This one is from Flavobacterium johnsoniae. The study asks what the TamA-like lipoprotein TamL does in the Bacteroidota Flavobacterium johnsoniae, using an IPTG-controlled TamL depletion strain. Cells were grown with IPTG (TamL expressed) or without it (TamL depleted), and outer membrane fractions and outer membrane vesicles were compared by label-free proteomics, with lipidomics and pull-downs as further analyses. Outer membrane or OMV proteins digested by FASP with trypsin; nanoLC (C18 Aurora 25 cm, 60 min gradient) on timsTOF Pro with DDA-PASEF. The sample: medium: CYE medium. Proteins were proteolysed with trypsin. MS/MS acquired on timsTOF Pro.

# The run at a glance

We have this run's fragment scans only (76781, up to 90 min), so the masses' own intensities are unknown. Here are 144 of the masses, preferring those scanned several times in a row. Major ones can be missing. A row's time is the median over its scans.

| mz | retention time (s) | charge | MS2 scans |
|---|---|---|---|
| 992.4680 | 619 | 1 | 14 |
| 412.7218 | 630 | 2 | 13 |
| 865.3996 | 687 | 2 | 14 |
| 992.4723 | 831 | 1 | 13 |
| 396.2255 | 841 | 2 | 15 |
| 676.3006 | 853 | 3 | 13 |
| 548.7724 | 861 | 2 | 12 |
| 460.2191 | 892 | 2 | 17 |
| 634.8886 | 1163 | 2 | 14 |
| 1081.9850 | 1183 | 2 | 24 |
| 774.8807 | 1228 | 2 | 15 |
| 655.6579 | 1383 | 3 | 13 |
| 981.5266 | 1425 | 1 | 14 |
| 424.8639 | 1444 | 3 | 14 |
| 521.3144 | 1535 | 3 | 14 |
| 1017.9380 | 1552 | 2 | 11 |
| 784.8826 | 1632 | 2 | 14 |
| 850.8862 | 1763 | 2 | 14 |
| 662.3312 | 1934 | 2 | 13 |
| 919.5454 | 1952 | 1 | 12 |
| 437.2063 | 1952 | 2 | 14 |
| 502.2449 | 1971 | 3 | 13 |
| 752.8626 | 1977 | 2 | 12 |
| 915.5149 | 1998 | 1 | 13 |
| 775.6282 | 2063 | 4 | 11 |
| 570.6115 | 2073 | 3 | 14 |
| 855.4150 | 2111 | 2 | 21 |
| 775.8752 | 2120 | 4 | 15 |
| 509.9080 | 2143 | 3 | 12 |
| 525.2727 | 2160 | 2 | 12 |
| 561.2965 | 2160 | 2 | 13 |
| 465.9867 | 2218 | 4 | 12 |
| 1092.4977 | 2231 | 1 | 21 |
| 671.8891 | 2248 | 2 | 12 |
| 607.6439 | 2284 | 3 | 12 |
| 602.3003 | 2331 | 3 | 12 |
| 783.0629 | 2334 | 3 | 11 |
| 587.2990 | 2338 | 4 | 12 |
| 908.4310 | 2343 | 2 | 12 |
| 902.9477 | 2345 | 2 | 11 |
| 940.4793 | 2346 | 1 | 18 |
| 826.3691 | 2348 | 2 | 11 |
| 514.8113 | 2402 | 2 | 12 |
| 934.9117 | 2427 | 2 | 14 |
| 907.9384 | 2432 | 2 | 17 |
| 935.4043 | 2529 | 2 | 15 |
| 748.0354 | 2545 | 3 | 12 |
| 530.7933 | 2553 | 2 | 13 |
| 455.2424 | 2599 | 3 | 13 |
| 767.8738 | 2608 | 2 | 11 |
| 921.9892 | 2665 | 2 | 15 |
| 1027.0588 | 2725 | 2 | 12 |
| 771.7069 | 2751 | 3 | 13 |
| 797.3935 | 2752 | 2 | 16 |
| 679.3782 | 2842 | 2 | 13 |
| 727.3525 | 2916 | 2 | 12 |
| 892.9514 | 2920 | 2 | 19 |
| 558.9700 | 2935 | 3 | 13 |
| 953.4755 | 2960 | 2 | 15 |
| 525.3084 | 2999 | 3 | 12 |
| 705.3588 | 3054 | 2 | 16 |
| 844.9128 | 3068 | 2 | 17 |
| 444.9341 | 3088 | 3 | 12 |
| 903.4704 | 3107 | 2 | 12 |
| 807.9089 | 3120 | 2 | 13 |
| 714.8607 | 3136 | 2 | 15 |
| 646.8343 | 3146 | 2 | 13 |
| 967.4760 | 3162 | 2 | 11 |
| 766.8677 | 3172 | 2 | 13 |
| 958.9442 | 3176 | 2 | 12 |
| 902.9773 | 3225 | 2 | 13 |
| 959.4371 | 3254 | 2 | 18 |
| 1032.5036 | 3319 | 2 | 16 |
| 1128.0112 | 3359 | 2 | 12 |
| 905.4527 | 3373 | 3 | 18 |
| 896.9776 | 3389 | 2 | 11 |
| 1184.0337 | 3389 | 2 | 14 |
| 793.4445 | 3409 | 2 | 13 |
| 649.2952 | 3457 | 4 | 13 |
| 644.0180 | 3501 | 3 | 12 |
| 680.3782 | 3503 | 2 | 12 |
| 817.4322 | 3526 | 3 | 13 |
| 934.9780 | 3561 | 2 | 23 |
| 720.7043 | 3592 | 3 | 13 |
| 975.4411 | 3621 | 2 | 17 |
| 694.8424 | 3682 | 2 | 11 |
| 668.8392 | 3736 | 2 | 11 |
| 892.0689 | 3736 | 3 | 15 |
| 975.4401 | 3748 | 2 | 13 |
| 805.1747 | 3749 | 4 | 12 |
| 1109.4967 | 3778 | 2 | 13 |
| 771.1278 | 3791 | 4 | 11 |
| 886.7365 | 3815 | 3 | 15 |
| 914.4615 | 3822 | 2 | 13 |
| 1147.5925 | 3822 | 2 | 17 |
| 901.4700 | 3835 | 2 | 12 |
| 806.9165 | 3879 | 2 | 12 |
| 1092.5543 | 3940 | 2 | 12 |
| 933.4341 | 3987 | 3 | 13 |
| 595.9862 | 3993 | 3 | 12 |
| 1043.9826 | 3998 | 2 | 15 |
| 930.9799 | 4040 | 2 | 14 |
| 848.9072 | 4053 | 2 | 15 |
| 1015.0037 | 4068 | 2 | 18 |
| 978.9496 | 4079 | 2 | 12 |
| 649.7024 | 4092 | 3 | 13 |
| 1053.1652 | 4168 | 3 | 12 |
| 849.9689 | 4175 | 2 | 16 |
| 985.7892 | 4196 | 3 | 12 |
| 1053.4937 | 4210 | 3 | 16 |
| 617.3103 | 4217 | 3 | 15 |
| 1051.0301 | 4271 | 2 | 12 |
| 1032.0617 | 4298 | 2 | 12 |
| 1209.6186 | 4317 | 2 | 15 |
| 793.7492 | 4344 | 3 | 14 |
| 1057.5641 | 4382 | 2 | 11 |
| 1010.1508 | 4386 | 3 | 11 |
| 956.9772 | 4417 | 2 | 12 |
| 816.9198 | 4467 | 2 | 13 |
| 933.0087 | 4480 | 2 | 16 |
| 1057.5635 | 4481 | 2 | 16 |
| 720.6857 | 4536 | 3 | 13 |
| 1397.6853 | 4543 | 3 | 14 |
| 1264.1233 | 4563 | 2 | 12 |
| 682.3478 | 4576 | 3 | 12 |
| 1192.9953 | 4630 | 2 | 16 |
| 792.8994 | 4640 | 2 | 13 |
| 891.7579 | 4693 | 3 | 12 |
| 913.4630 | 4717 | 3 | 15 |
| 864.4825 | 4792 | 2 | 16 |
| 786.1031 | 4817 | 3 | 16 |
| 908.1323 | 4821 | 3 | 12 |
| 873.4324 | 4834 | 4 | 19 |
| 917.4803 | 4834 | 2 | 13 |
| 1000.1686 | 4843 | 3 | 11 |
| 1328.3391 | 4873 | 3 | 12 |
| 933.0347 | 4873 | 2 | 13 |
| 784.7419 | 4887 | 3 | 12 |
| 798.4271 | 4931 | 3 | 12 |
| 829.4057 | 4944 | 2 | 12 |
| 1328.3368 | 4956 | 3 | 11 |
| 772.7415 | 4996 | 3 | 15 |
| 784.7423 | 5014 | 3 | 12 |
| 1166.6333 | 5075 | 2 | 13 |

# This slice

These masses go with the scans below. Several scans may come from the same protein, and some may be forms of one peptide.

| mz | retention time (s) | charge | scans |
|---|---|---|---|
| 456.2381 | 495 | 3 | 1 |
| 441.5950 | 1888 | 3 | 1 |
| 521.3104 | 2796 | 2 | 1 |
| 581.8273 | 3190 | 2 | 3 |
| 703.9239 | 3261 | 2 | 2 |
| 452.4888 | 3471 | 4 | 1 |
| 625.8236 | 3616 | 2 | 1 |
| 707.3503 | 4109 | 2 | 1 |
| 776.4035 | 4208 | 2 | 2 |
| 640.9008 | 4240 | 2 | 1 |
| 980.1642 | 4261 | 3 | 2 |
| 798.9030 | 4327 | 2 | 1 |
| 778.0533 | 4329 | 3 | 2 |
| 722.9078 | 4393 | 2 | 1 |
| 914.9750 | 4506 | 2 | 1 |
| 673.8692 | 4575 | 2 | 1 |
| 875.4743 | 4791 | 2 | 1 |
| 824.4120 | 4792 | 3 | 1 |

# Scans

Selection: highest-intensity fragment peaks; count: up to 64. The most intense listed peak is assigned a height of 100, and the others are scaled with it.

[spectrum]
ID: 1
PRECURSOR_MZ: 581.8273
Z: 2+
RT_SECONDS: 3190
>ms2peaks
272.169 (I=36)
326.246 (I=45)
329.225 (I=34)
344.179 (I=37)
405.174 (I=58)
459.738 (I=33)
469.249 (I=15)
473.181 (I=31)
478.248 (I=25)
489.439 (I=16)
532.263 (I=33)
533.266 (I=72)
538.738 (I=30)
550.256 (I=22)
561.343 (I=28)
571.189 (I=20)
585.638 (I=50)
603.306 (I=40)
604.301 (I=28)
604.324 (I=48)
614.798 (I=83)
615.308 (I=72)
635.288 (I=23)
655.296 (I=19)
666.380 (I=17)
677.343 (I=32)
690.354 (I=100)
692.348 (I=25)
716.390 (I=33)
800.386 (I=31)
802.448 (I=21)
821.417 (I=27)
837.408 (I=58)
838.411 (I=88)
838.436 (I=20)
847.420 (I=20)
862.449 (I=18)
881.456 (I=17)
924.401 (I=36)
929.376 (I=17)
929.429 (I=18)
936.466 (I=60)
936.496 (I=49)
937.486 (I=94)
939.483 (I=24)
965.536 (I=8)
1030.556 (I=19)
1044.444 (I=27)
Proposed peptides:
1. LIVFSAPSGSGK [0.90]
From: Guanylate kinase (gmk, A5FLY8)
Labelled peaks:
y6	532.263
y7 +A	603.306
y8 +S	690.354
y9 +F	837.408
y10 +V	936.466
b3 +LIV	326.246
y10-H2O²⁺	459.738

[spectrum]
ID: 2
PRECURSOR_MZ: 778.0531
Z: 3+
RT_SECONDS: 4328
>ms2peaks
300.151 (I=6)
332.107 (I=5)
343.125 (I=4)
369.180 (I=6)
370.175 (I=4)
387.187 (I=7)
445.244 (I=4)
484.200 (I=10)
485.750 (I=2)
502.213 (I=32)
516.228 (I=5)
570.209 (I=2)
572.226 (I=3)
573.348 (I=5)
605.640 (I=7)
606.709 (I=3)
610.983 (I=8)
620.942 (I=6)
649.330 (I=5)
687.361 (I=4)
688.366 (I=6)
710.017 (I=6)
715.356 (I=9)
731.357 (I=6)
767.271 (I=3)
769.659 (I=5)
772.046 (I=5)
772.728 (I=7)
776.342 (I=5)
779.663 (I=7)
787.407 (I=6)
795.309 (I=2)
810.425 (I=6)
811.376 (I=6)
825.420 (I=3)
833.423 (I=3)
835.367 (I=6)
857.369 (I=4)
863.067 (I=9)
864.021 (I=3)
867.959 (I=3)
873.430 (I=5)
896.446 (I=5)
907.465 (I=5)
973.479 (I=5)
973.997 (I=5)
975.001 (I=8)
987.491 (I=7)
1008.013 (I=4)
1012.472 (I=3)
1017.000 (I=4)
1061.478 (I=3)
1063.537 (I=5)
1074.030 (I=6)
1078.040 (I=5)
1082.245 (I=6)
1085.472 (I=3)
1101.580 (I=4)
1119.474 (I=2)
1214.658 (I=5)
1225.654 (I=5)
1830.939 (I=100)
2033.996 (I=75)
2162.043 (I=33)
Proposed peptides:
1. GLESDPNGTTFILNWDKPAEK [0.90]
From: Hypothetical lipoprotein (Fjoh_4206, A5FC53)
Labelled peaks:
y6	687.361
y7 +W	873.430
y8 +N	987.491
y14²⁺	810.425
y16 +PN	1830.939
y17²⁺ +D	973.479
y18²⁺ +S	1017.000
y19 +E	2162.043
b3 +GLE	300.151
b4 +S	387.187
b5 +D	502.213
b11	1119.474
y16-NH3²⁺	907.465
y18-H2O²⁺	1008.013
b4-H2O	369.180
b5-H2O	484.200
precursor-H2O³⁺	772.046
internal-ESD	332.107

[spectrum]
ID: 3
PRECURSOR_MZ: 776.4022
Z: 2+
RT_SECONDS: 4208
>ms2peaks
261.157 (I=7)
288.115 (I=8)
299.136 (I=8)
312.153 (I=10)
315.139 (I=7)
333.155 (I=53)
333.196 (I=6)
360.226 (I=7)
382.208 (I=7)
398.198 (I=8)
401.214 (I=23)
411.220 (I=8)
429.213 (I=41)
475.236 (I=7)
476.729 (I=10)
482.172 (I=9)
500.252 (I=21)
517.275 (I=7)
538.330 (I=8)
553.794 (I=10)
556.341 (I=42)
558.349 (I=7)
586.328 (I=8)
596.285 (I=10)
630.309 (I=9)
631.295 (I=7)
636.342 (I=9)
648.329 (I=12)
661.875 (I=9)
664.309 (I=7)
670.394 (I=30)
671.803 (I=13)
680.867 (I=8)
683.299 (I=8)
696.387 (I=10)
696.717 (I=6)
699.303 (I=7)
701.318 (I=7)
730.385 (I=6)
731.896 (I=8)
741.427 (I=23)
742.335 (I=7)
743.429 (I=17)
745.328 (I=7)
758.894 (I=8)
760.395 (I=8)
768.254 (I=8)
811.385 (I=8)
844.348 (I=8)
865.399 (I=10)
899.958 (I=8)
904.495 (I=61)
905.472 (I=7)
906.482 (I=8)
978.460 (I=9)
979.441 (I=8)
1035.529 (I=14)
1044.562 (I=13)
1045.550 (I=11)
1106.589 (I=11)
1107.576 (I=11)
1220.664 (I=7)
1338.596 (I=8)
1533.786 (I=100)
Proposed peptides:
1. QGFLAMYANPVVNK [0.99]
From: 1-acyl-sn-glycerol-3-phosphate acyltransferase (SAMN05444388_101670, A0A1M5H237)
Labelled peaks:
y2 +NK	261.157
y3 +V	360.226
y5 +PV	556.341
y6 +N	670.394
y7 +A	741.427
y8 +Y	904.495
y9 +M	1035.529
y10²⁺ +A	553.794
b3 +QGF	333.155
b5 +LA	517.275
b6 +M	648.329
b7 +Y	811.385
b3-H2O	315.139
b4-NH3	429.213
b5-NH3	500.252
b6-H2O	630.309
b6-NH3	631.295
b8-NH3	865.399
b9-H2O	978.460
b9-NH3	979.441
internal-ANPV	382.208

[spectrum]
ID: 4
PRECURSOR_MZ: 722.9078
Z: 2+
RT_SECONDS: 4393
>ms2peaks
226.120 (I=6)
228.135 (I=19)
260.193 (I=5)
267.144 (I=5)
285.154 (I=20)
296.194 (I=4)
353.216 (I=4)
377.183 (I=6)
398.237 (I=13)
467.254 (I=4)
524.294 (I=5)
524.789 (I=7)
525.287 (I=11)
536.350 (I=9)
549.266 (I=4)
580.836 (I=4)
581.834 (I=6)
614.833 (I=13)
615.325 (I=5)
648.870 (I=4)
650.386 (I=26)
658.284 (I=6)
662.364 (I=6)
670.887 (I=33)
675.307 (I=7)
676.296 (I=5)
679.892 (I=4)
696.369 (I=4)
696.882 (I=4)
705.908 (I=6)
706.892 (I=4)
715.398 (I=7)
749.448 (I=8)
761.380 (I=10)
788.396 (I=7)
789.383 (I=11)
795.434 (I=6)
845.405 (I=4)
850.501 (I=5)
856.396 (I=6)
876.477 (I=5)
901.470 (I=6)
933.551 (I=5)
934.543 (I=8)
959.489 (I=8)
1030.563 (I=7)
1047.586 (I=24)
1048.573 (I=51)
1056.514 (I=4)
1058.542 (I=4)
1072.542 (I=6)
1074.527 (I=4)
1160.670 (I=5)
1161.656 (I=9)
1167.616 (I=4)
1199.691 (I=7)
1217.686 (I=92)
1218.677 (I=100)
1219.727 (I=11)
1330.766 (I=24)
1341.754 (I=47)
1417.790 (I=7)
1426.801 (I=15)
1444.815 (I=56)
Proposed peptides:
1. NIGLPDVRNYKR [0.90]
From: a variant or close relative of DNA-binding transcriptional regulator, CsgD family (SAMN05444388_101375, A0A1M5GE17)
Labelled peaks:
y8	1047.586
y8²⁺	524.294
y9 +L	1160.670
y9²⁺	580.836
y10 +G	1217.686
y11 +I	1330.766
b2 +NI	228.135
b3 +G	285.154
b4 +L	398.237
y7-NH3²⁺	467.254
y8-NH3	1030.563
y10-H2O	1199.691
b3-H2O	267.144
precursor	1444.815

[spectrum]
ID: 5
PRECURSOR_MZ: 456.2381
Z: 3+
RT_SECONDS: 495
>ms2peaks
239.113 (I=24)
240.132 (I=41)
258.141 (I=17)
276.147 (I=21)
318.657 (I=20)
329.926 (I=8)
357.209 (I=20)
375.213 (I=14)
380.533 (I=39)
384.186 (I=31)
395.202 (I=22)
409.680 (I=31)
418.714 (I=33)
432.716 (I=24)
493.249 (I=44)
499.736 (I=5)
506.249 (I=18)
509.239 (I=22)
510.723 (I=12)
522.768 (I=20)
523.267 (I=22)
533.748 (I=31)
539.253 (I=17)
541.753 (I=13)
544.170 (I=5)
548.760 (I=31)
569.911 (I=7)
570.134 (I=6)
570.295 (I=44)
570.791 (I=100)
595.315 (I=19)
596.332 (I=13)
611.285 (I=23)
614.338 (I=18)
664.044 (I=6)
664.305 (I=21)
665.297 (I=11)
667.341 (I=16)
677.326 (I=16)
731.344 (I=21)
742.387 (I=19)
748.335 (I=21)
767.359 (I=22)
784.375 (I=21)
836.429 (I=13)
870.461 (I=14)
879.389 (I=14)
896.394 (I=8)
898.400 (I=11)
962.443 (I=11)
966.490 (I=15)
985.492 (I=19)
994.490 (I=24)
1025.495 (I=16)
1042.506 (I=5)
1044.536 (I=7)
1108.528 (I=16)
Proposed peptides:
1. INPGDKEHTVEK [0.90]
From: UDP-glucose/GDP-mannose dehydrogenase (Fjoh_0356, A5FN34)
Labelled peaks:
y6	742.387
y7 +K	870.461
y8 +D	985.492
y8²⁺	493.249
y9 +G	1042.506
y10²⁺ +P	570.295
y2-H2O	258.141
y3-H2O	357.209
y5-H2O	595.315
y9-NH3	1025.495

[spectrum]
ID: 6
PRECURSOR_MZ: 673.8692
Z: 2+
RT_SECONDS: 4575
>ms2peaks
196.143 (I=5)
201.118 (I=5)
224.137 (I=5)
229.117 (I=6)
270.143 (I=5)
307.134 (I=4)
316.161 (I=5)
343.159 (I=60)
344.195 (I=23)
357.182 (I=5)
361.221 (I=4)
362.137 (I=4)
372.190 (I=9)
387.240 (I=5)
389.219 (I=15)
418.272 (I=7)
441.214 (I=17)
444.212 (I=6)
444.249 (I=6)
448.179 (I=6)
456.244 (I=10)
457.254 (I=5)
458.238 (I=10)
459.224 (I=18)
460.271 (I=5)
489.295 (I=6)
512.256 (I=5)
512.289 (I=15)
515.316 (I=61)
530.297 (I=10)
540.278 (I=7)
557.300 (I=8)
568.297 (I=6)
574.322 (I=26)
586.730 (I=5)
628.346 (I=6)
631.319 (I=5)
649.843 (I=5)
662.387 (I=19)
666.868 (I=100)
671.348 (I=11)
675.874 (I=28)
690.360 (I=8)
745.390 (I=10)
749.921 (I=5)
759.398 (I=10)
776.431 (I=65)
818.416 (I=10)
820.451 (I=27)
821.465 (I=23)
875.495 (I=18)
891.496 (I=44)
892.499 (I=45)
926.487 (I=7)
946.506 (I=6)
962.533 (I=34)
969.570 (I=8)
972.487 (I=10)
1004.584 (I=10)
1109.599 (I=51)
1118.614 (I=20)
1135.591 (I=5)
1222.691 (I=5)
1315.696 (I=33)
Proposed peptides:
1. DINIAFVNELAK [0.99]
From: UDP-glucose/GDP-mannose dehydrogenase (Fjoh_0356, A5FN34)
Labelled peaks:
y4	460.271
y5 +N	574.322
y7 +FV	820.451
y8 +A	891.496
y10 +NI	1118.614
b2 +DI	229.117
b3 +N	343.159
b4 +I	456.244
y8+i	892.499

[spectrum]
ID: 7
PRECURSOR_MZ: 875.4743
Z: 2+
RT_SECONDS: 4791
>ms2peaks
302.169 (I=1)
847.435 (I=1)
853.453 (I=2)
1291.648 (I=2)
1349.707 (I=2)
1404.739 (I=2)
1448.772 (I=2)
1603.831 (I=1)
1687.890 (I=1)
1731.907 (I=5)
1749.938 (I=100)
Proposed peptides:
1. LTSTDTKETISNLAQK [0.85]
2. other [0.15]
From: Fibronectin type-III domain-containing protein (SAMN05444388_1169, A0A1M5V6C5)
Labelled peaks:
y13	1448.772
b12	1291.648
b13 +L	1404.739
b15 +AQ	1603.831
precursor	1749.938

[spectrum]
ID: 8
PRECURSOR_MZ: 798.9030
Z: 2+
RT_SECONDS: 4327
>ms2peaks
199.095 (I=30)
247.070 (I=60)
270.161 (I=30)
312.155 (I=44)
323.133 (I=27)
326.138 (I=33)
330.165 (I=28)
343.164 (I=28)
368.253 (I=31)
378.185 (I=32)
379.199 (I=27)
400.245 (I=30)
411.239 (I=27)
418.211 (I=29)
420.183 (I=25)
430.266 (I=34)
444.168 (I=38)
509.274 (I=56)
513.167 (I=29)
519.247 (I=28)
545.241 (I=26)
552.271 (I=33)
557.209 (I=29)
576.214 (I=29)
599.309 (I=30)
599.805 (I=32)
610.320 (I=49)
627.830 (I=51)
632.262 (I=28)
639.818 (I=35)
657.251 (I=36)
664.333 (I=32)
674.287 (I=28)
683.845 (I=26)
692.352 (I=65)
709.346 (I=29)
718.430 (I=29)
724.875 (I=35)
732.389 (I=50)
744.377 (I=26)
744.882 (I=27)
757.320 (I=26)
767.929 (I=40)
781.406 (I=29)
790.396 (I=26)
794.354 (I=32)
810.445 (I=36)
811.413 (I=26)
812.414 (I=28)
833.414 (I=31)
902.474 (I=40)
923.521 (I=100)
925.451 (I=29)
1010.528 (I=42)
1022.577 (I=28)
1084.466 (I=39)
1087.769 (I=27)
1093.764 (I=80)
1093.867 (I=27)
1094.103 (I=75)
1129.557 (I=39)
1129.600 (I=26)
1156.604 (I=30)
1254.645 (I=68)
Proposed peptides:
1. MDNDVVITVTNFTK [0.90]
From: Patatin-like phospholipase (SAMN05444388_11056, A0A1M5SML5)
Labelled peaks:
y4	509.274
y5 +T	610.320
y7 +TV	810.445
y8 +I	923.521
y9 +V	1022.577
b2 +MD	247.070
b6	674.287
y6-NH3	692.352
y13-NH3²⁺	724.875
b5-H2O	557.209
b6-NH3	657.251
precursor-NH3²⁺	790.396

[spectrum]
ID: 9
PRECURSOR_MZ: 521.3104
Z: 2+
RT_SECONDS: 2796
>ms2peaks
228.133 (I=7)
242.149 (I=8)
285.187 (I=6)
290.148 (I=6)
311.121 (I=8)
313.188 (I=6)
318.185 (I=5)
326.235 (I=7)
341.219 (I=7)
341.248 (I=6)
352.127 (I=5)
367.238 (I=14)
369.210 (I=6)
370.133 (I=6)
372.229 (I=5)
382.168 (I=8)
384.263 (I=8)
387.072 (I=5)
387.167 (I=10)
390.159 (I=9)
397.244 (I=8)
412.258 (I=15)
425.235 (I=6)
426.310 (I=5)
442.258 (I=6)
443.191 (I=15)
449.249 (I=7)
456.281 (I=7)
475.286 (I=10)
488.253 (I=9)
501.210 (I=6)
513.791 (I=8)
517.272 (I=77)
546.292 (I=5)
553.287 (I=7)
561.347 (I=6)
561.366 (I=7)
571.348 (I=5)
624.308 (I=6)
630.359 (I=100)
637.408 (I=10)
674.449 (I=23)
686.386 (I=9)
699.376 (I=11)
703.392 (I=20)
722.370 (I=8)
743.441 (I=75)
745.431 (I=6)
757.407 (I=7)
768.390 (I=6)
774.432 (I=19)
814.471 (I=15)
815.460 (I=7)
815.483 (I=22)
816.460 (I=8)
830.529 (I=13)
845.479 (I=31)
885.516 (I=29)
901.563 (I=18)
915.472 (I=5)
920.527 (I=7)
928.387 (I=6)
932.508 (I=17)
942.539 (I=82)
Proposed peptides:
1. VGAALIINDR [0.99]
From: Alkyl hydroperoxide reductase/ Thiol specific antioxidant/ Mal allergen (Fjoh_2011, A5FIC8)
Labelled peaks:
y2 +DR	290.148
y4 +IN	517.272
y5 +I	630.359
y6 +L	743.441
y6²⁺	372.229
y7 +A	814.471
y8 +A	885.516
y9 +G	942.539
b3 +VGA	228.133
b5 +AL	412.258
y3-NH3	387.167
a5	384.263
internal-GAAL	313.188
internal-IIN	341.219

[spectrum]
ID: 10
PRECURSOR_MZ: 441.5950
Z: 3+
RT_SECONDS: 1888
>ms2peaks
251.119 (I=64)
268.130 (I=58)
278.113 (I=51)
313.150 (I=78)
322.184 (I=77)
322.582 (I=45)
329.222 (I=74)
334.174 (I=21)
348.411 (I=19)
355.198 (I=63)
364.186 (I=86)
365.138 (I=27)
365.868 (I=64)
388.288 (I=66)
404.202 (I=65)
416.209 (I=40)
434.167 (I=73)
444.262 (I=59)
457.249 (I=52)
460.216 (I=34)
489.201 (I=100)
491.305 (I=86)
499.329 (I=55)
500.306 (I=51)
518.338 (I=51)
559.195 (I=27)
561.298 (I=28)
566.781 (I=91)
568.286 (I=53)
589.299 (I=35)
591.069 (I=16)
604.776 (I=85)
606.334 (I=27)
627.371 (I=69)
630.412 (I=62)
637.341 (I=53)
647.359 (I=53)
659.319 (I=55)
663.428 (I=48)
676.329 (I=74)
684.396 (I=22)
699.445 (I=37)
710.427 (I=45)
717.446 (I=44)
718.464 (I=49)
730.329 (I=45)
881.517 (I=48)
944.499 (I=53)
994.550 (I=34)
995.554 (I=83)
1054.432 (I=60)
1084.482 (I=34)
Proposed peptides:
1. SKLNYSLELKK [0.90]
From: Hypothetical lipoprotein (Fjoh_4206, A5FC53)
Labelled peaks:
y3 +LKK	388.288
y5 +LE	630.412
y6 +S	717.446
y8 +NY	994.550
b3 +SKL	329.222
y4-H2O	499.329
y4-NH3	500.306
y6-H2O	699.445
b5-NH3	589.299
b6-NH3	676.329
internal-YSL	364.186

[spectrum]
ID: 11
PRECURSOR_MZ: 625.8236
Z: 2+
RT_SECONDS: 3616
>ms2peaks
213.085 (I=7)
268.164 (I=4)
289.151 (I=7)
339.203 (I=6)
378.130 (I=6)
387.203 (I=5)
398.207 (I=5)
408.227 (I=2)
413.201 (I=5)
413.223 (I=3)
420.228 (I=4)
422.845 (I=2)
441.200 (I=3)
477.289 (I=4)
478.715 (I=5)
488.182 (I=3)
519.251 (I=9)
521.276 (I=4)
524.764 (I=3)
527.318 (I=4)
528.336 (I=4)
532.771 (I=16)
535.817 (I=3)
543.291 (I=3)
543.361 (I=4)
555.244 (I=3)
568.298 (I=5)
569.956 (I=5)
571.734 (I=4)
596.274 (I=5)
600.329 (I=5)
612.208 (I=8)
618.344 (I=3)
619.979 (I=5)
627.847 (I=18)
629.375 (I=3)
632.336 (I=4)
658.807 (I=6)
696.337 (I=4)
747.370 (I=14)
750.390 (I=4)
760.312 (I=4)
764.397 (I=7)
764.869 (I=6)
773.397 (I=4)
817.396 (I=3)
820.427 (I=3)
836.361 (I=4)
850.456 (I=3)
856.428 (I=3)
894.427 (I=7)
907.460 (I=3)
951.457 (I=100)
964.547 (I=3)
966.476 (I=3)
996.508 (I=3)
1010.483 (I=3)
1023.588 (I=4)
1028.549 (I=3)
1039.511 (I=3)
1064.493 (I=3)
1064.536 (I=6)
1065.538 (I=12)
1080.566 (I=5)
Proposed peptides:
1. SVIGFDINETR [0.99]
From: UDP-glucose/GDP-mannose dehydrogenase (Fjoh_0356, A5FN34)
Labelled peaks:
y4	519.251
y5 +I	632.336
y6 +D	747.370
y7 +F	894.427
y8 +G	951.457
y9 +I	1064.536
y9²⁺	532.771
y3-H2O	387.203
b4-H2O	339.203

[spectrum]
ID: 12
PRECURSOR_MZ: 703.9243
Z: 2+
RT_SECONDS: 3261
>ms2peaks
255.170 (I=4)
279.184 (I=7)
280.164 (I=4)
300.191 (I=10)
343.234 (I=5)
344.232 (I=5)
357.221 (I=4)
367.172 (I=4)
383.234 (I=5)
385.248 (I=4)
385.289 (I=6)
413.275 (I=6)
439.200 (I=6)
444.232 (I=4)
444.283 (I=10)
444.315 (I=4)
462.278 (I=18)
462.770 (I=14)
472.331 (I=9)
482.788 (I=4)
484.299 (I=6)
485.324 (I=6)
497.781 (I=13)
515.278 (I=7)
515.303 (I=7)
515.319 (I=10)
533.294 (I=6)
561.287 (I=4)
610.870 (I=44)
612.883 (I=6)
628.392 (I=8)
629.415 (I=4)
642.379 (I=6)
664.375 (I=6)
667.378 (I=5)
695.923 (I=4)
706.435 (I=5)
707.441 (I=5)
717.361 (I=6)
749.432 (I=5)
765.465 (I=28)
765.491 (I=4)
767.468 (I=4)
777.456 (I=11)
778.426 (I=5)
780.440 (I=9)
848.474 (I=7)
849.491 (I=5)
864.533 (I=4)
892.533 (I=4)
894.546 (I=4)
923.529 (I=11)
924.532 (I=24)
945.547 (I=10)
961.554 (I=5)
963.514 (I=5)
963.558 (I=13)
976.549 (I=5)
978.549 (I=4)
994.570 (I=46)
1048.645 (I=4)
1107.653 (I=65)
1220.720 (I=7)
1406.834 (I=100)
Proposed peptides:
1. SVIIAGTHLAPSIK [0.99]
From: UDP-glucose/GDP-mannose dehydrogenase (Fjoh_0356, A5FN34)
Labelled peaks:
y4	444.283
y5 +A	515.319
y6 +L	628.392
y7 +H	765.465
y7²⁺	383.234
y9 +GT	923.529
y9²⁺	462.278
y10 +A	994.570
y10²⁺	497.781
y11 +I	1107.653
y12 +I	1220.720
y12²⁺	610.870
b3 +SVI	300.191
b4 +I	413.275
b7 +AGT	642.379
b9 +HL	892.533
b10 +A	963.558
y8-NH3	849.491
y10-H2O	976.549
b10-H2O	945.547
a9	864.533
precursor	1406.834
internal-AGTH	367.172

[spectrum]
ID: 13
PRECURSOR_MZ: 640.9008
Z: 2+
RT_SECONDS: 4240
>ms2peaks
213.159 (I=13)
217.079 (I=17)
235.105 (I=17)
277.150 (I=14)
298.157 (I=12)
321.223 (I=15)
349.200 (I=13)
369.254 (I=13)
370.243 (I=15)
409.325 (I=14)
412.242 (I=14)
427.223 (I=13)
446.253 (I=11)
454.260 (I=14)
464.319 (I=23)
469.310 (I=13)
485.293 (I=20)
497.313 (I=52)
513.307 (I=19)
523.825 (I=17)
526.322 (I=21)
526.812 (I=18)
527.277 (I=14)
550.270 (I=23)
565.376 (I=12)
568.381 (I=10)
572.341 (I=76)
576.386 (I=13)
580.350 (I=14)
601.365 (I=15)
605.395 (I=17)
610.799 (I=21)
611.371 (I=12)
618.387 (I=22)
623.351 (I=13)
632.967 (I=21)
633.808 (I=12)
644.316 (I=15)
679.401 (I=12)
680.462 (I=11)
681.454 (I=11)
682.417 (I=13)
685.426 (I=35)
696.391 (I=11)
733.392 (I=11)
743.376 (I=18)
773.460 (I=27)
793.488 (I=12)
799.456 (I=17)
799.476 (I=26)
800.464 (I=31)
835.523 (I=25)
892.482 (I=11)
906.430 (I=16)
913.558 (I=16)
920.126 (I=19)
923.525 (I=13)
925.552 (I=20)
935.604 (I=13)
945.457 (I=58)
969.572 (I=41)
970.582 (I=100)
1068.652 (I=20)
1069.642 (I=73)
Proposed peptides:
1. VLVGLNIKPINT [0.99]
From: KaiB-like protein (Fjoh_4009, A5FCQ5)
Labelled peaks:
y5	572.341
y6 +I	685.426
y7 +N	799.476
y9 +GL	969.572
y9²⁺	485.293
y10 +V	1068.652
b2 +VL	213.159
b4 +VG	369.254
y2-NH3	217.079
y4-NH3	427.223
b5-H2O	464.319

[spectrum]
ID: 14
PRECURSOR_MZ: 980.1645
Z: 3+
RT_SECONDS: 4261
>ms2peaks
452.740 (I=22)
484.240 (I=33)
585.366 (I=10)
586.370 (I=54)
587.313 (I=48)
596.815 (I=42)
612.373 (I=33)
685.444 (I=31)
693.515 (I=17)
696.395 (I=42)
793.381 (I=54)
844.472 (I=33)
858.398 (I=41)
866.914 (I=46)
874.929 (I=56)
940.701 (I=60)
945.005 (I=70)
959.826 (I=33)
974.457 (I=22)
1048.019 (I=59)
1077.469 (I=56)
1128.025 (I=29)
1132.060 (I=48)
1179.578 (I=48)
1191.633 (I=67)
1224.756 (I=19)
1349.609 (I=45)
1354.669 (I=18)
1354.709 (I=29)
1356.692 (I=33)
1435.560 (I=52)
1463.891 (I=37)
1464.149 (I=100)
Proposed peptides:
1. KGDVVIYESTVYPGVTEEQC(+57.02)VPVLEK [0.90]
From: UDP-glucose/GDP-mannose dehydrogenase (Fjoh_0356, A5FN34)
Labelled peaks:
y5	585.366
y7 +C(+57.02)V	844.472
b6	612.373
b8²⁺ +YE	452.740
b11 +STV	1191.633
b12 +Y	1354.669
b19²⁺	1048.019
b20²⁺ +C(+57.02)	1128.025
b11-H2O²⁺	587.313
internal-PGVTE	484.240

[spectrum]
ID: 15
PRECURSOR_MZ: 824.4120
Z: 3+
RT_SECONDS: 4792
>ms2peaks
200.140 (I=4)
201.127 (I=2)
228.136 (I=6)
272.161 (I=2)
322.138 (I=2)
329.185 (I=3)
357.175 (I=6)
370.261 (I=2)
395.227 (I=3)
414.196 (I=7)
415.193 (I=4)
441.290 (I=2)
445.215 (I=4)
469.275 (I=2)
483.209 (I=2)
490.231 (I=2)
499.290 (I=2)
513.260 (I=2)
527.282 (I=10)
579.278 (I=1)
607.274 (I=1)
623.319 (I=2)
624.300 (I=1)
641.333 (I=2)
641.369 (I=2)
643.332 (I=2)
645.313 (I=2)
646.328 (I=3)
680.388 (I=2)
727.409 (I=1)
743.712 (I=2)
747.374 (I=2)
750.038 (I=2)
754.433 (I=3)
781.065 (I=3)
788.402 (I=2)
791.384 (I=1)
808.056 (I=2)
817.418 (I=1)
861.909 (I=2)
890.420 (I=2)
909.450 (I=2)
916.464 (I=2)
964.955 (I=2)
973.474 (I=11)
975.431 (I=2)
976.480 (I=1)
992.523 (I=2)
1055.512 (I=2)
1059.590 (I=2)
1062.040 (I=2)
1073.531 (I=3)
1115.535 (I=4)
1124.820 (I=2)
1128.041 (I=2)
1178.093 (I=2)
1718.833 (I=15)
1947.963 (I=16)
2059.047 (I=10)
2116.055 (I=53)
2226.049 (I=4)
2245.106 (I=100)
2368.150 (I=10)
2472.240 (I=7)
Proposed peptides: not identified

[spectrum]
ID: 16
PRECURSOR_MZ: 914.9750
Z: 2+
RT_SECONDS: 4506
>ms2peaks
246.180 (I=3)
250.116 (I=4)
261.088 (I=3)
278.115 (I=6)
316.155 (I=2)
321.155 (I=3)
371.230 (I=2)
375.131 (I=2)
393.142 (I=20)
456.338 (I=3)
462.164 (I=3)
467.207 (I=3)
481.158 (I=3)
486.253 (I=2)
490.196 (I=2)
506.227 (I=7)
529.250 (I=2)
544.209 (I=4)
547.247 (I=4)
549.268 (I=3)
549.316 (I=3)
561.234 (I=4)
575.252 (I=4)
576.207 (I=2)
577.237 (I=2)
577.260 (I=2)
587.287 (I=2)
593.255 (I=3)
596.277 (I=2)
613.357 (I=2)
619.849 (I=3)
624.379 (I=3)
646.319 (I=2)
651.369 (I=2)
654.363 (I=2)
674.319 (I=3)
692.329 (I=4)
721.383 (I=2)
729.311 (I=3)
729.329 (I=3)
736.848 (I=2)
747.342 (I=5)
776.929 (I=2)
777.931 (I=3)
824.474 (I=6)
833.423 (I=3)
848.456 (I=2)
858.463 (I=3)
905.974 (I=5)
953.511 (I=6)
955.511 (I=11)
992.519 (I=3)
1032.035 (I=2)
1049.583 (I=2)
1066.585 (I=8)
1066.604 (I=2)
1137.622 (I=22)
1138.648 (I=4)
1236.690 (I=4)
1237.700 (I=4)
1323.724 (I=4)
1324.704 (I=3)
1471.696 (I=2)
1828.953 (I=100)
Proposed peptides:
1. NYDLSVALEEAHQLVK [0.99]
From: Guanylate kinase (gmk, A5FLY8)
Labelled peaks:
y2 +VK	246.180
y5 +HQL	624.379
y7 +EA	824.474
y8 +E	953.511
y9 +L	1066.585
y10 +A	1137.622
y11 +V	1236.690
y12 +S	1323.724
b2 +NY	278.115
b3 +D	393.142
b4 +L	506.227
b5 +S	593.255
b6 +V	692.329
b2-NH3	261.088
b3-H2O	375.131
b5-H2O	575.252
b6-H2O	674.319
b15-NH3²⁺	833.423
a2	250.116
precursor-H2O²⁺	905.974
internal-LSVA	371.230
y11+i	1237.700

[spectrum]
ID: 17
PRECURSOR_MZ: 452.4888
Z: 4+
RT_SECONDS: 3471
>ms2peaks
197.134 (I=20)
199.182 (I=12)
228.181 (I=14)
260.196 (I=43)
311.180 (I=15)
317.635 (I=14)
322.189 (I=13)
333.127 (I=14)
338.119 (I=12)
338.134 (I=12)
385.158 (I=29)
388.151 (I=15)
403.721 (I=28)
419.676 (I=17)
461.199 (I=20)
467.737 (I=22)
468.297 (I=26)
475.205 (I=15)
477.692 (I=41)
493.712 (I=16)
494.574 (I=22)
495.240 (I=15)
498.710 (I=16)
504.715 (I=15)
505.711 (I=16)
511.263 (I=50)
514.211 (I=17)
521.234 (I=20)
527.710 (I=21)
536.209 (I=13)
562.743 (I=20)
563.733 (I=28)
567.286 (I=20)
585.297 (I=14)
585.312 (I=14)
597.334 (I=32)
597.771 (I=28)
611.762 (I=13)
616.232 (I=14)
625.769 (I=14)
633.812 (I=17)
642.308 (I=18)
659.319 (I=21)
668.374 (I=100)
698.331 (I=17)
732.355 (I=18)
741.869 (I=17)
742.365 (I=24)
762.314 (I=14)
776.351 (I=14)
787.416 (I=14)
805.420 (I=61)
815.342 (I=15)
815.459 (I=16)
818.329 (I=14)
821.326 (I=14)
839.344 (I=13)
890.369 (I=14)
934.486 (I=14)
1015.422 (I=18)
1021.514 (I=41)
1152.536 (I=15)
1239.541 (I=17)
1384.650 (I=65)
Proposed peptides:
1. ILVPTDFSEHAEHALK [0.99]
From: UspA domain protein (Fjoh_1627, A5FJF6)
Labelled peaks:
y2 +LK	260.196
y4 +HA	468.297
y5 +E	597.334
y6 +A	668.374
y7 +H	805.420
y8 +E	934.486
y8²⁺	467.737
y9 +S	1021.514
y9²⁺	511.263
y11²⁺ +DF	642.308
y12 +T	1384.650
y13³⁺ +P	494.574
y7-H2O	787.416
y13-H2O²⁺	732.355
a2	199.182
internal-HAL	322.189
internal-HAEH	475.205

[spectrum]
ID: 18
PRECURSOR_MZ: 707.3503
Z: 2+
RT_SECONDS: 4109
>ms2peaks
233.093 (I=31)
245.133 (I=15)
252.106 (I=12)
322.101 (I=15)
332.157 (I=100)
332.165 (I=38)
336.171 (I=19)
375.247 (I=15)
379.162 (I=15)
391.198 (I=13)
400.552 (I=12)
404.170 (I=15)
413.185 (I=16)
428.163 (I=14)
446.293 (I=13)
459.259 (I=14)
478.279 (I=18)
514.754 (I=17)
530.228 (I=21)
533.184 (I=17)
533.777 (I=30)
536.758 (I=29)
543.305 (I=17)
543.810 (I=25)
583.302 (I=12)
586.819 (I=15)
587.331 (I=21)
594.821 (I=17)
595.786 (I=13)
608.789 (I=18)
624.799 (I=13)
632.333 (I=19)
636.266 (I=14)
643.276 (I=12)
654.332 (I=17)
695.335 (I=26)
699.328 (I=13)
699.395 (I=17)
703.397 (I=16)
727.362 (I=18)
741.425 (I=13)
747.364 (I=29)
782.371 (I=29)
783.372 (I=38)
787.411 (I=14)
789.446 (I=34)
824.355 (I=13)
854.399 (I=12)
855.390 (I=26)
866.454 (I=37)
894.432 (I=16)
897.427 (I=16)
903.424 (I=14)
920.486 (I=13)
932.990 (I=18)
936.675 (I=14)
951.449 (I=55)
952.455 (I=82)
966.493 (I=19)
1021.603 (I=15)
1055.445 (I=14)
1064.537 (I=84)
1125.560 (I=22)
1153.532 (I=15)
Against scan 11, this peptide measures about 163.05 Da heavier. Shared peaks include that scan's y5, y6, y7, y8 and y9.
Proposed peptides:
1. YSVIGFDINETR [0.90]
From: UDP-glucose/GDP-mannose dehydrogenase (Fjoh_0356, A5FN34)
Labelled peaks:
y5	632.333
y6 +D	747.364
y7 +F	894.432
y8 +G	951.449
y9 +I	1064.537
b7	782.371
b2-H2O	233.093
b3-H2O	332.157

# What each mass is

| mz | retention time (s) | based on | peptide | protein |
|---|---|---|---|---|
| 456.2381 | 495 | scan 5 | INPGDKEHTVEK | UDP-glucose/GDP-mannose dehydrogenase (A5FN34) |
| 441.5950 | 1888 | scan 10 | SKLNYSLELKK | Hypothetical lipoprotein (A5FC53) |
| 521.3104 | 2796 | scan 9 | VGAALIINDR | Alkyl hydroperoxide reductase/ Thiol specific antioxidant/ Mal allergen (A5FIC8) |
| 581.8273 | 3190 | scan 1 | LIVFSAPSGSGK | gmk |
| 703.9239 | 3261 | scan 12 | SVIIAGTHLAPSIK | UDP-glucose/GDP-mannose dehydrogenase (A5FN34) |
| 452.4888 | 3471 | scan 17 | ILVPTDFSEHAEHALK | UspA domain protein (A5FJF6) |
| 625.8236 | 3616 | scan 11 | SVIGFDINETR | UDP-glucose/GDP-mannose dehydrogenase (A5FN34) |
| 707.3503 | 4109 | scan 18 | YSVIGFDINETR | UDP-glucose/GDP-mannose dehydrogenase (A5FN34) |
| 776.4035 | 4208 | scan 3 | QGFLAMYANPVVNK | 1-acyl-sn-glycerol-3-phosphate acyltransferase (A0A1M5H237) |
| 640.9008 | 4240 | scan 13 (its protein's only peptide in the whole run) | VLVGLNIKPINT | KaiB-like protein (A5FCQ5) (rests on one peptide) |
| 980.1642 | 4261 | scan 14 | KGDVVIYESTVYPGVTEEQC(+57.02)VPVLEK | UDP-glucose/GDP-mannose dehydrogenase (A5FN34) |
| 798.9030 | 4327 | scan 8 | MDNDVVITVTNFTK | Patatin-like phospholipase (A0A1M5SML5) |
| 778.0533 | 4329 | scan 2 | GLESDPNGTTFILNWDKPAEK | Hypothetical lipoprotein (A5FC53) |
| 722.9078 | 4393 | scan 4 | NIGLPDVRNYKR | a variant or close relative of DNA-binding transcriptional regulator, CsgD family (A0A1M5GE17) |
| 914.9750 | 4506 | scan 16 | NYDLSVALEEAHQLVK | gmk |
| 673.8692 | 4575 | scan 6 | DINIAFVNELAK | UDP-glucose/GDP-mannose dehydrogenase (A5FN34) |
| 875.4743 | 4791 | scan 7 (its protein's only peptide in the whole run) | LTSTDTKETISNLAQK | Fibronectin type-III domain-containing protein (A0A1M5V6C5) (rests on one peptide) |
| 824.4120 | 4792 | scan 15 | unassigned | - |

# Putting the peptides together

- Scans 1 and 16: 2 peptides of Guanylate kinase (gmk, A5FLY8). These scans cover residues 6-17 and 170-185 of its 190 residues.
- Scans 2 and 10: 2 peptides of Hypothetical lipoprotein (Fjoh_4206, A5FC53). These scans cover residues 105-125 and 151-161 of its 161 residues.
- Scans 5, 6, 11, 12, 14 and 18: 6 peptides of UDP-glucose/GDP-mannose dehydrogenase (Fjoh_0356, A5FN34). These scans cover residues 29-40, 120-145, 164-175, 197-210 and 224-235 of its 429 residues.